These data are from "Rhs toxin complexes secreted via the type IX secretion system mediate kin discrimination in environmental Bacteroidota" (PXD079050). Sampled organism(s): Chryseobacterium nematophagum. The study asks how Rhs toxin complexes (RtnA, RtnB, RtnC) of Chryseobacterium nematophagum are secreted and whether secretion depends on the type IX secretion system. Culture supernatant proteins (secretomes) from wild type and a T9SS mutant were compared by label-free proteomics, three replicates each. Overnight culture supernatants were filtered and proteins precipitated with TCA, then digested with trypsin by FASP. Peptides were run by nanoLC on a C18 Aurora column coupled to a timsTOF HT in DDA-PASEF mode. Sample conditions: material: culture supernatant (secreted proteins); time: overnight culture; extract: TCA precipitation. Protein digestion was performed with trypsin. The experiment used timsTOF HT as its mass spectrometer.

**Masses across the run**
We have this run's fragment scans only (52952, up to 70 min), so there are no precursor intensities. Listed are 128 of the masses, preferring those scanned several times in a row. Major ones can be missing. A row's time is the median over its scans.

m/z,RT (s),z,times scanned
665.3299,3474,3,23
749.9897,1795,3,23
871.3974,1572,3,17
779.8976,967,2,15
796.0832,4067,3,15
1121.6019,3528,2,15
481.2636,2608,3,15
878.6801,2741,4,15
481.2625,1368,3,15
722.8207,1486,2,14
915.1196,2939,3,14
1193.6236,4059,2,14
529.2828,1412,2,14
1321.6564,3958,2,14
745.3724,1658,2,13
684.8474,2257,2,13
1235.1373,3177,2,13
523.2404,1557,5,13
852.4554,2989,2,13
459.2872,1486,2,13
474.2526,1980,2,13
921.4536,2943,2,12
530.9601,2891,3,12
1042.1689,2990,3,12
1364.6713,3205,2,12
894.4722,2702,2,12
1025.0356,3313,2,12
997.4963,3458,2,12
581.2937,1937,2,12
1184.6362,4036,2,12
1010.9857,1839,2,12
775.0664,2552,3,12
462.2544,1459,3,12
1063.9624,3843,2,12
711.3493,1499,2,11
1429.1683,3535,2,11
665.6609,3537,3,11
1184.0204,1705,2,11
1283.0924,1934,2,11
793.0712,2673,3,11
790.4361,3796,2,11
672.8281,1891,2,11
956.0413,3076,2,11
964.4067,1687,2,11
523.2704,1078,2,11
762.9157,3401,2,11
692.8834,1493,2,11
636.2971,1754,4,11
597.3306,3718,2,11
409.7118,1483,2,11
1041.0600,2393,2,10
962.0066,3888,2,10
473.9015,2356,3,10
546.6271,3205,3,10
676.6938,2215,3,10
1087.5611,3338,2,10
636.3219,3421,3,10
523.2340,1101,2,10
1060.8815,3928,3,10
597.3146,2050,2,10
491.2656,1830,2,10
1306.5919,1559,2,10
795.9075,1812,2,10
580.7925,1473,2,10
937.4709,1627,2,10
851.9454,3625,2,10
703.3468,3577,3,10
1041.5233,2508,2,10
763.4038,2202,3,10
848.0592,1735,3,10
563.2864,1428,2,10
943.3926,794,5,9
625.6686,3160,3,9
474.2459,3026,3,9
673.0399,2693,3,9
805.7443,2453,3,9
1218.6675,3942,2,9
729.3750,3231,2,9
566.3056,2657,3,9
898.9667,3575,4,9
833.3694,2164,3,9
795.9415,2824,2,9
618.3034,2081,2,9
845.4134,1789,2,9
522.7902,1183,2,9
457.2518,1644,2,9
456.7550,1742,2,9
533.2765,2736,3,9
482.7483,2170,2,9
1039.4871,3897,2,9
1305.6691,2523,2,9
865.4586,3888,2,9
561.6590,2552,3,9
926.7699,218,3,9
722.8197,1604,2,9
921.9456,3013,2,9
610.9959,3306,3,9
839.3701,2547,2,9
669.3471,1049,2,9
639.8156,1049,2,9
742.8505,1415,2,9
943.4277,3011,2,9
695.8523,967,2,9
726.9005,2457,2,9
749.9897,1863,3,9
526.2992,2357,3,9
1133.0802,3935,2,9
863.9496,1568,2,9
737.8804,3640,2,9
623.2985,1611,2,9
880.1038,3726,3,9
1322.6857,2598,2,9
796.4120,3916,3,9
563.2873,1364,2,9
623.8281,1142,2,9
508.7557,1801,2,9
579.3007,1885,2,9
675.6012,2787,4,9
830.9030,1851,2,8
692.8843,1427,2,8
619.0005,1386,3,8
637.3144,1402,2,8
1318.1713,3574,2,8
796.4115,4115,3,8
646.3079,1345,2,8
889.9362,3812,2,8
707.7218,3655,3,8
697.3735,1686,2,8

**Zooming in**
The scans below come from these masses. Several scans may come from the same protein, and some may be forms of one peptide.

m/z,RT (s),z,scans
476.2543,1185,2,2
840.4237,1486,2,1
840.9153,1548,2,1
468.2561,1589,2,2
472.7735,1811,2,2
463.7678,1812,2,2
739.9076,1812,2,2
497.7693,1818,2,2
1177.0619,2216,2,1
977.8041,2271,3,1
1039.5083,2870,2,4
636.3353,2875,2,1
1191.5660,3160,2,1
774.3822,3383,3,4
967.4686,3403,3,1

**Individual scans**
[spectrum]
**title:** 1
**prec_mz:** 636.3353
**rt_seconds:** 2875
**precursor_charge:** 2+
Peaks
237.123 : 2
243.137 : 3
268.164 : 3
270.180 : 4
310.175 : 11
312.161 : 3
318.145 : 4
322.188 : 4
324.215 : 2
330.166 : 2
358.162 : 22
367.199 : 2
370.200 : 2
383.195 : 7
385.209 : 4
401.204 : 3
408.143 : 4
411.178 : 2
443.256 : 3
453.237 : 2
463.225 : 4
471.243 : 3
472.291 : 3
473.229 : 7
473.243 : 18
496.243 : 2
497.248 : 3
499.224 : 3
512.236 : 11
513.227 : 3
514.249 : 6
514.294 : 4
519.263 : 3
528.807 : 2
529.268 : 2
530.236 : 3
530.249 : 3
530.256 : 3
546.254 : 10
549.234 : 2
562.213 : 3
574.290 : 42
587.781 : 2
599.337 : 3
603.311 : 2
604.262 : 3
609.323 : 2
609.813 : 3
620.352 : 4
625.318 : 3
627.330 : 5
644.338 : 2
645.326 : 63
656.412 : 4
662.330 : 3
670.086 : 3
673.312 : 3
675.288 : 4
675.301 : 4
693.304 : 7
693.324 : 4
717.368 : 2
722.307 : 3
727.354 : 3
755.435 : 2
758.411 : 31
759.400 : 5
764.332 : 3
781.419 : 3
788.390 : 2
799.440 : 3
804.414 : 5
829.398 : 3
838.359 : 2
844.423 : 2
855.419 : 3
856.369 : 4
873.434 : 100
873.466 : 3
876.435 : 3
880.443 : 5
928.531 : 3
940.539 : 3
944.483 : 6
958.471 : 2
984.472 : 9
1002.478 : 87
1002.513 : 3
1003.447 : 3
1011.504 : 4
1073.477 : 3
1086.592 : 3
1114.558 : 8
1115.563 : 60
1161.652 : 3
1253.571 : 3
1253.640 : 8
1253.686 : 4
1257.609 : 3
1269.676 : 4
Peptide: GVLEDIATYYK (99%)
What each peak is: b3 = 270.180; y2 = 310.175; LED internal = 358.162; DIAT internal = 401.204; LEDI internal = 471.243; y3 = 473.243; b5-H2O = 496.243; b5 = 514.249; y4 = 574.290; a6 = 599.337; b6-H2O = 609.323; b6 = 627.330; y5 = 645.326; y6 = 758.411; b8-H2O = 781.419; y7-H2O = 855.419; y7 = 873.434; b9-H2O = 944.483; y8-H2O = 984.472; y8 = 1002.478; y9 = 1115.563

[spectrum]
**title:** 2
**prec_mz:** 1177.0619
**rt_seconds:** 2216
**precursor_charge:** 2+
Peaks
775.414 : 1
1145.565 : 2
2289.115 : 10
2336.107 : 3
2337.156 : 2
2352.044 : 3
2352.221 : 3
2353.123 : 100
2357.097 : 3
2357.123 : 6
Peptide: INTNLEGEM(+15.99)LNSM(+15.99)VHLYQSK (60%)
What each peak is: y6 = 775.414; precursor = 2353.123

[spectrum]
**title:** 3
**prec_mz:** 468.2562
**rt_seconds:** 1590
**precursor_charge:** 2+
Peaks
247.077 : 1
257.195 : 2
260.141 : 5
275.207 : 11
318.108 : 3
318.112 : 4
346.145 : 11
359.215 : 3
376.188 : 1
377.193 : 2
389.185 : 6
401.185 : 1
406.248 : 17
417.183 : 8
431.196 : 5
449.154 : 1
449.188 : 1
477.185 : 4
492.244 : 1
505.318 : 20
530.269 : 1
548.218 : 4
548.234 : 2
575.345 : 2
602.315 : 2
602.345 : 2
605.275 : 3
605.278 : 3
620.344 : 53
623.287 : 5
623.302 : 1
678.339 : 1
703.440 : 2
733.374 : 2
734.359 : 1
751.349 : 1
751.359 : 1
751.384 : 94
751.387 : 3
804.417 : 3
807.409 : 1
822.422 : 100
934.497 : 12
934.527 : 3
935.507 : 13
Peptide: LAMDVMKK (99%)
What each peak is: MD internal = 247.077; MK internal = 260.141; y2 = 275.207; AMD internal = 318.112; MDV internal = 346.145; y3 = 406.248; AMDV internal = 417.183; b4 = 431.196; MDVM internal = 477.185; y4 = 505.318; b5 = 530.269; y5 = 620.344; y6-H2O = 733.374; y6-NH3 = 734.359; y6 = 751.384; y7-H2O = 804.417; y7 = 822.422; precursor = 935.507

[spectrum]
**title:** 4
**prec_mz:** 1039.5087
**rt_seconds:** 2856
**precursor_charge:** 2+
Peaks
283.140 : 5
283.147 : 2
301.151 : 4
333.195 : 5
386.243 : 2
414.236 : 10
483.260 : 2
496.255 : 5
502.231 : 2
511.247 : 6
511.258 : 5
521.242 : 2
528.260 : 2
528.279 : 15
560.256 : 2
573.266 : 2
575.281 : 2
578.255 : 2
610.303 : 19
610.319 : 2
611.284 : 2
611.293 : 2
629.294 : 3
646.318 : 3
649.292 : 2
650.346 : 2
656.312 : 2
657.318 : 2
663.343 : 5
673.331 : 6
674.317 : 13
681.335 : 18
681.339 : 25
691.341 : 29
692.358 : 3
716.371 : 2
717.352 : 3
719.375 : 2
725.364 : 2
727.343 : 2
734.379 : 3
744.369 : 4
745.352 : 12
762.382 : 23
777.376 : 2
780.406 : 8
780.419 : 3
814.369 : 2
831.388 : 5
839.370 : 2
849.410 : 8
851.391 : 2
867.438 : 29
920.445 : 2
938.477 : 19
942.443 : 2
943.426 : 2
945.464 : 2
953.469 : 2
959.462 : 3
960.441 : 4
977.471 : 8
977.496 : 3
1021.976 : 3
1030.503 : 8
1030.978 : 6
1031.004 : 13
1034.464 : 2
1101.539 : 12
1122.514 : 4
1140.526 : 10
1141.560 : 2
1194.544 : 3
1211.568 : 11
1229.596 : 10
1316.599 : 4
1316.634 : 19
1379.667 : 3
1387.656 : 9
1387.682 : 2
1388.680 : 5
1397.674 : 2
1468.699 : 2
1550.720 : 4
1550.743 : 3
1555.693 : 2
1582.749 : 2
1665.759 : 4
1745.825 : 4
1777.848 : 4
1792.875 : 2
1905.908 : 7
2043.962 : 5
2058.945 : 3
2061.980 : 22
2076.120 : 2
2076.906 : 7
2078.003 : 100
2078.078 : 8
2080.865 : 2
Peptide: ATQLNYASQYASVANYWK (99%)
What each peak is: b3-H2O = 283.140; b3 = 301.151; y2 = 333.195; a4 = 386.243; b4 = 414.236; y3 = 496.255; b5-NH3 = 511.247; b5 = 528.279; y4 = 610.303; a6 = 663.343; b6-H2O = 673.331; b6-NH3 = 674.317; y5 = 681.335; b6 = 691.341; b7-H2O = 744.369; b7-NH3 = 745.352; b7 = 762.382; y6 = 780.406; b8-H2O = 831.388; b8 = 849.410; y7 = 867.438; y8 = 938.477; y16++ = 953.469; b9-H2O = 959.462; b9-NH3 = 960.441; b9 = 977.471; precursor-H2O++ = 1030.503; precursor-NH3++ = 1030.978; precursor-H2O++ iso1 = 1031.004; y9 = 1101.539; b10-H2O = 1122.514; b10 = 1140.526; b11-NH3 = 1194.544; b11 = 1211.568; y10 = 1229.596; y11 = 1316.634; b13-H2O = 1379.667; y12 = 1387.656; b13 = 1397.674; b14 = 1468.699; y13 = 1550.720; b15 = 1582.749; b16 = 1745.825; y15 = 1777.848; y16 = 1905.908; precursor = 2078.003

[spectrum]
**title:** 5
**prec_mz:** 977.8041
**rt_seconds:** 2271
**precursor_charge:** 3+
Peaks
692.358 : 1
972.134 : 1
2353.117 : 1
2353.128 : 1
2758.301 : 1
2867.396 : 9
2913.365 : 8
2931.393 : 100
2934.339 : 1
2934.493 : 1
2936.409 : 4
Peptide: TAYDKINTNLEGEM(+15.99)LNSM(+15.99)VHLYQSK (60%)
What each peak is: b6 = 692.358; precursor-NH3+++ = 972.134; y20 = 2353.117; precursor = 2931.393

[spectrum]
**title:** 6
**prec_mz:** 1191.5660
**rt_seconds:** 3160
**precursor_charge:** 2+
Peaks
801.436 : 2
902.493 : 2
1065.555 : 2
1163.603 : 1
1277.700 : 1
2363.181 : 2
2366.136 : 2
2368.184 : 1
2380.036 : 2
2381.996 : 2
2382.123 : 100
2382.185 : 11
Peptide: TWSAGKSDYDGVLEDIATYYK (60%)
What each peak is: precursor = 2382.123

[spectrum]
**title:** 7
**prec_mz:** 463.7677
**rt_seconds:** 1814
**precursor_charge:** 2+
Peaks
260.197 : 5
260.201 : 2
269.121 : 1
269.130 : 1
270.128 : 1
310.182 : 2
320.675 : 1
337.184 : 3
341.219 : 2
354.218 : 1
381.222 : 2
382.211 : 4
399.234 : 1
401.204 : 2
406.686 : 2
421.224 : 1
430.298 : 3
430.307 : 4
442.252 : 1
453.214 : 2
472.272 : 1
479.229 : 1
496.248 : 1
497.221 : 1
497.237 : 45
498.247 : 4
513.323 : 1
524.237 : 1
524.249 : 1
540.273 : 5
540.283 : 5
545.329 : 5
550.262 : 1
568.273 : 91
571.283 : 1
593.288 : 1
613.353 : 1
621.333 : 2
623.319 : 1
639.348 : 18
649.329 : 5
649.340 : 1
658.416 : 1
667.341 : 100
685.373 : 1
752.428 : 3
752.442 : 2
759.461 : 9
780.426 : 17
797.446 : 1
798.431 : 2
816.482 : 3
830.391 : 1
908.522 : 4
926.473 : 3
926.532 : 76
Peptide: unknown

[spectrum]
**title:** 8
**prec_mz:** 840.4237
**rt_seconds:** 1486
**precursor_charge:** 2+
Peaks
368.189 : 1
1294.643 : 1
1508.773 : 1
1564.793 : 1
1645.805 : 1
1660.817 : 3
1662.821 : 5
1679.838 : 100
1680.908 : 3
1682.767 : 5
Peptide: NGTITDKQNIEAGYR (60%)
What each peak is: b4-H2O = 368.189; y11 = 1294.643; y13 = 1508.773; precursor = 1679.838

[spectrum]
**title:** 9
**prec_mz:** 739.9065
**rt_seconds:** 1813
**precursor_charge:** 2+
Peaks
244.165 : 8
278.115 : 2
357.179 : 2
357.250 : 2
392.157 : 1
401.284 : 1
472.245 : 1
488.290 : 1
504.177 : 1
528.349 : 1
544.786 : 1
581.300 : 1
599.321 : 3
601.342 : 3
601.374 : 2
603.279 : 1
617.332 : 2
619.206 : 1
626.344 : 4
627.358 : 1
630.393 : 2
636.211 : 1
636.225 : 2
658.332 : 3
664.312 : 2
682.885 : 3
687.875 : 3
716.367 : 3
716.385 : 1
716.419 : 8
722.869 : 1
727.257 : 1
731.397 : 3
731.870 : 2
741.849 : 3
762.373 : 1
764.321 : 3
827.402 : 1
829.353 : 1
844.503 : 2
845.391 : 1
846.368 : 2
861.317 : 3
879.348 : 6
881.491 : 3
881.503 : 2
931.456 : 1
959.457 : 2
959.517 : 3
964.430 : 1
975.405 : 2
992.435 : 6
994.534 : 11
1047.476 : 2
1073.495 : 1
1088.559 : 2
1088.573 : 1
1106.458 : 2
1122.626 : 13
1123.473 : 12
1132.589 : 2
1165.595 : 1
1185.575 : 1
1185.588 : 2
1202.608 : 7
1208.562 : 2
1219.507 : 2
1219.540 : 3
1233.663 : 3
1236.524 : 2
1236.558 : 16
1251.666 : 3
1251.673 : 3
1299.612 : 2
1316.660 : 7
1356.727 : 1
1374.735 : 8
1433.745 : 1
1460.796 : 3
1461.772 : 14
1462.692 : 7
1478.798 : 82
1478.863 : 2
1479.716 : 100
Peptide: NIEKNYSTQLLR (90%)
What each peak is: b3 = 357.179; y3 = 401.284; b5-H2O = 581.300; b5 = 599.321; y10-H2O++ = 617.332; y10++ = 626.344; y5 = 630.393; y11++ = 682.885; precursor-NH3++ = 731.397; b6 = 762.373; y8 = 994.534; y9 = 1122.626; y10-H2O = 1233.663; y10 = 1251.666; precursor = 1478.798

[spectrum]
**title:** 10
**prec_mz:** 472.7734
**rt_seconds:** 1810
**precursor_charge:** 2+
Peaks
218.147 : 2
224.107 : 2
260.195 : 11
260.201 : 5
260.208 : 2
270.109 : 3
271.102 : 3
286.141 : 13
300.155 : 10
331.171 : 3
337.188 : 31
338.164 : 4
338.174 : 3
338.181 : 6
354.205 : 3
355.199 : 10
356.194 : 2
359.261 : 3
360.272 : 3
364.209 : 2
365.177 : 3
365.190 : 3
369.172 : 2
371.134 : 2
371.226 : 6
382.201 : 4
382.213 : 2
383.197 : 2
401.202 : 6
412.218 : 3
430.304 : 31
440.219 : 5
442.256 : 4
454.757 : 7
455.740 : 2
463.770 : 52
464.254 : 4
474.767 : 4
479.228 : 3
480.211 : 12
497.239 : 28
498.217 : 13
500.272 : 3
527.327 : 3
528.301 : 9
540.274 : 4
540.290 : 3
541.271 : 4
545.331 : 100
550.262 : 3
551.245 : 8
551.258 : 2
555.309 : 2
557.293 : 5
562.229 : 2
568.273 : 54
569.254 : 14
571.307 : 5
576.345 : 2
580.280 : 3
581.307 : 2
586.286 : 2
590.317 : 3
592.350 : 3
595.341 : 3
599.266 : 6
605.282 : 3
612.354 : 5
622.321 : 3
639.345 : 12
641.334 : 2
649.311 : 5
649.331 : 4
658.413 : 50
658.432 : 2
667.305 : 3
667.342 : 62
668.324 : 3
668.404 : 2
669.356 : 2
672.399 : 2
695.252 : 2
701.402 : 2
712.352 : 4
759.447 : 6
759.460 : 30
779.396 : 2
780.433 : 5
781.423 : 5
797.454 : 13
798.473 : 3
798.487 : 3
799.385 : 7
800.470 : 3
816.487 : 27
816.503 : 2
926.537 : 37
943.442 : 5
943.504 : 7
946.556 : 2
Peptide: QGTIDAVIK (99%)
What each peak is: y2 = 260.195; b3-NH3 = 270.109; DAV internal = 286.141; IDA internal = 300.155; y3 = 359.261; y7-H2O++ = 371.226; b4-H2O = 382.213; b4-NH3 = 383.197; TIDA internal = 401.202; y4 = 430.304; precursor-H2O++ = 463.770; precursor-NH3++ = 464.254; b5-H2O = 497.239; b5-NH3 = 498.217; y5-H2O = 527.327; y5-NH3 = 528.301; y5 = 545.331; b6-H2O = 568.273; b6-NH3 = 569.254; b6 = 586.286; y6 = 658.413; b7-H2O = 667.342; b7-NH3 = 668.324; y7 = 759.460; b8-H2O = 780.433; b8-NH3 = 781.423; y8-H2O = 798.473; y8 = 816.487

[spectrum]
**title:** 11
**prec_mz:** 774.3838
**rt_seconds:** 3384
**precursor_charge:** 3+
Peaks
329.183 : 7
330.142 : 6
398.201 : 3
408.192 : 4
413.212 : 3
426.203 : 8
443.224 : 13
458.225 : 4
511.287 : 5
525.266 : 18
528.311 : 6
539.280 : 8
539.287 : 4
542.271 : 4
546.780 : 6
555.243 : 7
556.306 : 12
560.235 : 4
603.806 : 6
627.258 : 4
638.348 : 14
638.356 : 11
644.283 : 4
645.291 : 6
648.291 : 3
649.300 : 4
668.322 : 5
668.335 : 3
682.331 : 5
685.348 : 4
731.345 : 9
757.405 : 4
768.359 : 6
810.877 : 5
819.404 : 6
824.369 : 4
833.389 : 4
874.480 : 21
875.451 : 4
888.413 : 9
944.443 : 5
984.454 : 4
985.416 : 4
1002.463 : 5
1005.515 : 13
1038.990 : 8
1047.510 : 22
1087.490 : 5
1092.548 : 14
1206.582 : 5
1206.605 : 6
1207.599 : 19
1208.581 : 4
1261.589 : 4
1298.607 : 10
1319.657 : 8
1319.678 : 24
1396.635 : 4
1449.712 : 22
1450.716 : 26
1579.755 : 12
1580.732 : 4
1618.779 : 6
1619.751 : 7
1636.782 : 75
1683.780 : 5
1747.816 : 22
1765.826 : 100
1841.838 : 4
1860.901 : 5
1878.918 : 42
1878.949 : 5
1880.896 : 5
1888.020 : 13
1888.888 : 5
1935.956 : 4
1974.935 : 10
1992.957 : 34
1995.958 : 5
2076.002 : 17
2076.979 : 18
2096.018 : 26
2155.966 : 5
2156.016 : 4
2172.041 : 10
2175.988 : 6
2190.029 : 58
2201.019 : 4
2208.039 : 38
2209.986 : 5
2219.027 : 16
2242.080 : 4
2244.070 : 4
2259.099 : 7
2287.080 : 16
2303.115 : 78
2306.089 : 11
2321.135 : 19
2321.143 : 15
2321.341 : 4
Peptide: INTNLEGEMLNSMVHLYQSK (99%)
What each peak is: b3 = 329.183; NTN internal = 330.142; b4-NH3 = 426.203; b4 = 443.224; TNLE internal = 458.225; y4 = 525.266; a5 = 528.311; b5-NH3 = 539.280; HLYQ internal = 542.271; y9++ = 546.780; b5 = 556.306; y10++ = 603.806; y5 = 638.348; b6-NH3 = 668.322; b6 = 685.348; y6-H2O = 757.405; b15-H2O++ = 833.389; y7 = 874.480; b9-H2O = 984.454; b9-NH3 = 985.416; b9 = 1002.463; y8 = 1005.515; y18-NH3++ = 1038.990; y18++ = 1047.510; y9 = 1092.548; y10 = 1206.605; b12-H2O = 1298.607; y11 = 1319.678; y12 = 1450.716; y13 = 1579.755; y14-H2O = 1618.779; y14-NH3 = 1619.751; y14 = 1636.782; b15 = 1683.780; y15-H2O = 1747.816; y15 = 1765.826; y16-H2O = 1860.901; y16 = 1878.918; y17-H2O = 1974.935; y17 = 1992.957; y18-H2O = 2076.002; y18-NH3 = 2076.979; y19-H2O = 2190.029; y19 = 2208.039; precursor = 2321.135

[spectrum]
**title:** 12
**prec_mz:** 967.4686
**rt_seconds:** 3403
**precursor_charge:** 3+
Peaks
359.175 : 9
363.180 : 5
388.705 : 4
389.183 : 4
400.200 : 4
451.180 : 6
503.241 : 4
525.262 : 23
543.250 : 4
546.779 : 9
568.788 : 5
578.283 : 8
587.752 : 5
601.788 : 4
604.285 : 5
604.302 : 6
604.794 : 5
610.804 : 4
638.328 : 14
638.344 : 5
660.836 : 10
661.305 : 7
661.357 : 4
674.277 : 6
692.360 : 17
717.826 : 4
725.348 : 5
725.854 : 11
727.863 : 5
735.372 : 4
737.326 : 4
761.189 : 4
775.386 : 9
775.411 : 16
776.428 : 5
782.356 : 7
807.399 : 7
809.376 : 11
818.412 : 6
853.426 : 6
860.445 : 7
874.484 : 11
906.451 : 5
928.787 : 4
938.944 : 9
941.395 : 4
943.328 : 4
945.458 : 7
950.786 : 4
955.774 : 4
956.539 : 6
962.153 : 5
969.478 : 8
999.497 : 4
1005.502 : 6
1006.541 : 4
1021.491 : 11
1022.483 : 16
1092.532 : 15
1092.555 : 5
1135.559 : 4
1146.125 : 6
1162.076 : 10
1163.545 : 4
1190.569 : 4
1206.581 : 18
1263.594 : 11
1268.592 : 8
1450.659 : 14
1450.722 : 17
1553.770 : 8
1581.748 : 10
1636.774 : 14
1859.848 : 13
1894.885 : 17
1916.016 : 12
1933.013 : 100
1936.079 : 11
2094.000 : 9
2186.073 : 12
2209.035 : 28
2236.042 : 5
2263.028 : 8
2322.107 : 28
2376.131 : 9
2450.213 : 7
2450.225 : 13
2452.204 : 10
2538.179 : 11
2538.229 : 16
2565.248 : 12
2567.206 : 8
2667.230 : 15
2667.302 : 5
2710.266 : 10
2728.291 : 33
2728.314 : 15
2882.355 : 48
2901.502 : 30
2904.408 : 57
Against scan 11, this peptide measures about 579.25 Da heavier. Recurring here: scan 11's y5, y7, y8, y9, y9++, y10, y12 and y14. Moved by the same mass: scan 11's b4 to 1022.483 (b9 here), b5 to 1135.559 (b10 here), b15 to 2263.028 (b20 here).
Peptide: TAYDKIN(+0.98)TNLEGEMLNSMVHLYQSK (90%) or TAYDKINTN(+0.98)LEGEMLNSMVHLYQSK (5%)
The peaks do not settle the modification site.
What each peak is for the first candidate: MLN internal = 359.175; b4 = 451.180; y4 = 525.262; y9++ = 546.779; y5 = 638.344; b12++ = 661.305; b6 = 692.360; y12++ = 725.854; y6 = 775.411; b14-H2O++ = 782.356; b7 = 807.399; y7 = 874.484; y8 = 1005.502; b9 = 1022.483; y9 = 1092.555; b10 = 1135.559; y10 = 1206.581; b13 = 1450.659; y12 = 1450.722; y14 = 1636.774; y18 = 2094.000; y19 = 2209.035; b20 = 2263.028; y20 = 2322.107; b21 = 2376.131; y21 = 2450.213; y22 = 2565.248; b23 = 2667.230; y23-H2O = 2710.266; y23 = 2728.291

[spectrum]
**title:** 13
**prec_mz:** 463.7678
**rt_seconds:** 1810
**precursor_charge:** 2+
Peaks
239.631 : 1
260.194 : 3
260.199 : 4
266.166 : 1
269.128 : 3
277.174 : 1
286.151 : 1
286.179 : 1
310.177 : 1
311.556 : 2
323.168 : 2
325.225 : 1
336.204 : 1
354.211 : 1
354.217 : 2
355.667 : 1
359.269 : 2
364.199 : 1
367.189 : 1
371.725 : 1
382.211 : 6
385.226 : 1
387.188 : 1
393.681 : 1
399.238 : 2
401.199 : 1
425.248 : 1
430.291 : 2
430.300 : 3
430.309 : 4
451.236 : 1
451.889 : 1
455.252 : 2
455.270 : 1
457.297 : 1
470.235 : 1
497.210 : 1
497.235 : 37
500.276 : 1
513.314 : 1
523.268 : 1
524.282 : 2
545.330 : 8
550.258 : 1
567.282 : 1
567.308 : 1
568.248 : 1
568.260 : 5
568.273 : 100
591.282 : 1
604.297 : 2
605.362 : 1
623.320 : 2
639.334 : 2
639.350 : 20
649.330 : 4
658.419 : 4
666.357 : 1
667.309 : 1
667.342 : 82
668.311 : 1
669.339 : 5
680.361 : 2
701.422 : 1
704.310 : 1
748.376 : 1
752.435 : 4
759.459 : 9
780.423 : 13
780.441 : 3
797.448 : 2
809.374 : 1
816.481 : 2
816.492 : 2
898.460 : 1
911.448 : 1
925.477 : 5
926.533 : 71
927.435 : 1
Peptide: no peptide assigned

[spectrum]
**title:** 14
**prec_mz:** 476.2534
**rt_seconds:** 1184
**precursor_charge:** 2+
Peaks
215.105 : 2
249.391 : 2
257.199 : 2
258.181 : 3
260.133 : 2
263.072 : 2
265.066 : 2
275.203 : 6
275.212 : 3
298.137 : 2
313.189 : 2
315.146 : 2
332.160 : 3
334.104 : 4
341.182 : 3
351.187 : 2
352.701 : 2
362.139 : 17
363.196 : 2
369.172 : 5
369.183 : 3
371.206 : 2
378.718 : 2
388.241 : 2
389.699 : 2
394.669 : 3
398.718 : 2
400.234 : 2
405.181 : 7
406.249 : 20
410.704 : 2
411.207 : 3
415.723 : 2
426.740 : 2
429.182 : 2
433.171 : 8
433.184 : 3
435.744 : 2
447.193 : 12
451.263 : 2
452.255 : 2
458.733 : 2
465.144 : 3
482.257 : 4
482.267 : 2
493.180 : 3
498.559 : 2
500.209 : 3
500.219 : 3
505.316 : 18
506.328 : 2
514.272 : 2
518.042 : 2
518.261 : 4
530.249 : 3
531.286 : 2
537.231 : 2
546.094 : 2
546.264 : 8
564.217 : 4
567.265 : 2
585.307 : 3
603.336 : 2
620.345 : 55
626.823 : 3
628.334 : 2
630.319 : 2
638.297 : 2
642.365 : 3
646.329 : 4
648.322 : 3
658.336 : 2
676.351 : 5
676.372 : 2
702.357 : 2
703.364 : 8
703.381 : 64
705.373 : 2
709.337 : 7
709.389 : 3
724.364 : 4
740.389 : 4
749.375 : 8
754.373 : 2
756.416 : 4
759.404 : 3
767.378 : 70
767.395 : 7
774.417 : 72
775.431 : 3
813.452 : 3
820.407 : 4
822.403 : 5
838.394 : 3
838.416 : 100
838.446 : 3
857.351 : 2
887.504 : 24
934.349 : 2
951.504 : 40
Against scan 3, this peptide measures about 15.99 Da heavier. The peaks in common include that scan's y2, y3, y4 and y5. Moved by the same mass: that scan's b4 to 447.193, b5 to 546.264, y6 to 767.378, y7 to 838.416.
Peptide: LAM(+15.99)DVMKK (99%)
What each peak is: y2-H2O = 257.199; y2-NH3 = 258.181; M(+15.99)D internal = 263.072; y2 = 275.203; b3 = 332.160; AM(+15.99)D internal = 334.104; M(+15.99)DV internal = 362.139; y3-H2O = 388.241; y3 = 406.249; y7-H2O++ = 410.704; b4-H2O = 429.182; b4 = 447.193; M(+15.99)DVM internal = 493.180; y4 = 505.316; a5 = 518.261; b5 = 546.264; y5 = 620.345; y6-CH4SO = 703.381; y6-H2O = 749.375; y6 = 767.378; y7-CH4SO = 774.417; y7-H2O = 820.407; y7 = 838.416; precursor = 951.504

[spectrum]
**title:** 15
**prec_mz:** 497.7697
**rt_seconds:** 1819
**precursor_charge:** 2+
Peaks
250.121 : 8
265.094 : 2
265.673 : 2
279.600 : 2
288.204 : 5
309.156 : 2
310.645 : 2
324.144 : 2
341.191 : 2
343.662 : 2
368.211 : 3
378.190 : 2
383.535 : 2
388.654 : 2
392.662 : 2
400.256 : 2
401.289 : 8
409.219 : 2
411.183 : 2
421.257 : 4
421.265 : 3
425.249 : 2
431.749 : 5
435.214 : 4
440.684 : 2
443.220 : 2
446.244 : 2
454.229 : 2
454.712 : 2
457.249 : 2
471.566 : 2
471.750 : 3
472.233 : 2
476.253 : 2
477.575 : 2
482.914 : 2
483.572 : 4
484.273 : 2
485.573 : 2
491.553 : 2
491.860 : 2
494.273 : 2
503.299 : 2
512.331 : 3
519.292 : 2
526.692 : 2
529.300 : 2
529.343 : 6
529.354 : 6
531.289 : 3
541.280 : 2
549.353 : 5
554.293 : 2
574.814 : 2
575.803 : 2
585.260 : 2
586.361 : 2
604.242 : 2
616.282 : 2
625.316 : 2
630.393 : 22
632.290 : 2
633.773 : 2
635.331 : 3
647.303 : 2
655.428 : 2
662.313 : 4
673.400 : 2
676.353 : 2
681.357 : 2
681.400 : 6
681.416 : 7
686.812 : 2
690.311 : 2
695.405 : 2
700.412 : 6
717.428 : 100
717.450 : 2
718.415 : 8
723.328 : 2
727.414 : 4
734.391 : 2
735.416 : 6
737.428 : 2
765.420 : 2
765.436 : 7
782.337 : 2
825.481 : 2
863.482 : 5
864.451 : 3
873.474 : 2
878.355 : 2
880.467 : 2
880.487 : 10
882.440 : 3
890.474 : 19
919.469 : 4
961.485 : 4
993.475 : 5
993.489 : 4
Peptide: NYSTQLLR (99%)
What each peak is: a2 = 250.121; y2 = 288.204; y3 = 401.289; y7-H2O++ = 431.749; y4 = 529.343; y5 = 630.393; b6-NH3 = 690.311; y6-NH3 = 700.412; y6 = 717.428; y7 = 880.487

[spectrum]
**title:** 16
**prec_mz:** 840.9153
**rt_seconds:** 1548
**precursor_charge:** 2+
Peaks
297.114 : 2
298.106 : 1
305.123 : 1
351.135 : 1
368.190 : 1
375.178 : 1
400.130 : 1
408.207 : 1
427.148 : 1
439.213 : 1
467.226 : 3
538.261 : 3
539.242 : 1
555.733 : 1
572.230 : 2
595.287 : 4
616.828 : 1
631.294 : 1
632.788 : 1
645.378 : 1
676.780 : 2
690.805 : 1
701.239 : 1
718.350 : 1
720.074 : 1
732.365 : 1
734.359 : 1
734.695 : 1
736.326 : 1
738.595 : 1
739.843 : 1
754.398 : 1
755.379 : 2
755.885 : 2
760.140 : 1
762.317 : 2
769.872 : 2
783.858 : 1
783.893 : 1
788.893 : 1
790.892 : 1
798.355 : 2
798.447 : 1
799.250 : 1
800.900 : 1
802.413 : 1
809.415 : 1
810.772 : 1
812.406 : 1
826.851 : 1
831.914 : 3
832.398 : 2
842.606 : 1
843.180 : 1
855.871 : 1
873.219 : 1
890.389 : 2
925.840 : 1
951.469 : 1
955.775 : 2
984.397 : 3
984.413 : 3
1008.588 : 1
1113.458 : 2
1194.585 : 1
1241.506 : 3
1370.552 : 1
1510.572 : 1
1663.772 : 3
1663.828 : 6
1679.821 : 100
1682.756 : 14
Peptide: NGTITDKQ(+0.98)NIEAGYR (40%) or NGTITDKQN(+0.98)IEAGYR (10%)
The peaks do not settle the modification site.
What each peak is for the first candidate: b4-H2O = 368.190; y8-H2O++ = 467.226; y5 = 595.287; y13++ = 755.379; y13++ iso1 = 755.885; y14++ = 783.893; precursor-H2O++ = 831.914; precursor-NH3++ = 832.398; y8 = 951.469; y10 = 1194.585

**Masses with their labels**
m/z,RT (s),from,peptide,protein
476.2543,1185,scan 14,LAM(+15.99)DVMKK,Dipeptidyl-peptidase (A0A3M7LFP6)
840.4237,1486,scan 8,NGTITDKQNIEAGYR (uncertain),"Dipeptidyl-peptidase (A0A3M7LFP6), if the peptide is right"
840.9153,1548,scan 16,NGTITDKQ(+0.98)NIEAGYR (only a guess),"Dipeptidyl-peptidase (A0A3M7LFP6), if the peptide is right"
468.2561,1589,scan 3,LAMDVMKK,Dipeptidyl-peptidase (A0A3M7LFP6)
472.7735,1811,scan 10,QGTIDAVIK,Dipeptidyl-peptidase (A0A3M7LFP6)
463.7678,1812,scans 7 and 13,not assigned,-
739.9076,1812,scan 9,NIEKNYSTQLLR,Dipeptidyl-peptidase (A0A3M7LFP6)
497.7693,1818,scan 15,NYSTQLLR,Dipeptidyl-peptidase (A0A3M7LFP6)
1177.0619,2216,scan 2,INTNLEGEM(+15.99)LNSM(+15.99)VHLYQSK (uncertain),"Dipeptidyl-peptidase (A0A3M7LFP6), if the peptide is right"
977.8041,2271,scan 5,TAYDKINTNLEGEM(+15.99)LNSM(+15.99)VHLYQSK (uncertain),"Dipeptidyl-peptidase (A0A3M7LFP6), if the peptide is right"
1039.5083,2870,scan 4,ATQLNYASQYASVANYWK,Dipeptidyl-peptidase (A0A3M7LFP6)
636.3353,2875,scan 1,GVLEDIATYYK,Dipeptidyl-peptidase (A0A3M7LFP6)
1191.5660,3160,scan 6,TWSAGKSDYDGVLEDIATYYK (uncertain),"Dipeptidyl-peptidase (A0A3M7LFP6), if the peptide is right"
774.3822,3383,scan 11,INTNLEGEMLNSMVHLYQSK,Dipeptidyl-peptidase (A0A3M7LFP6)
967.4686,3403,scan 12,TAYDKIN(+0.98)TNLEGEMLNSMVHLYQSK (site uncertain),Dipeptidyl-peptidase (A0A3M7LFP6)

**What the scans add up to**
- Scans 1, 3, 4, 9, 10, 11, 12, 14 and 15: 8 peptides of Dipeptidyl-peptidase (D1632_02590, A0A3M7LFP6). These scans cover residues 298-305, 312-329, 332-340, 366-376, 382-393 and 432-456 of its 733 residues. Scans 2, 5, 6, 8 and 16 may belong here too.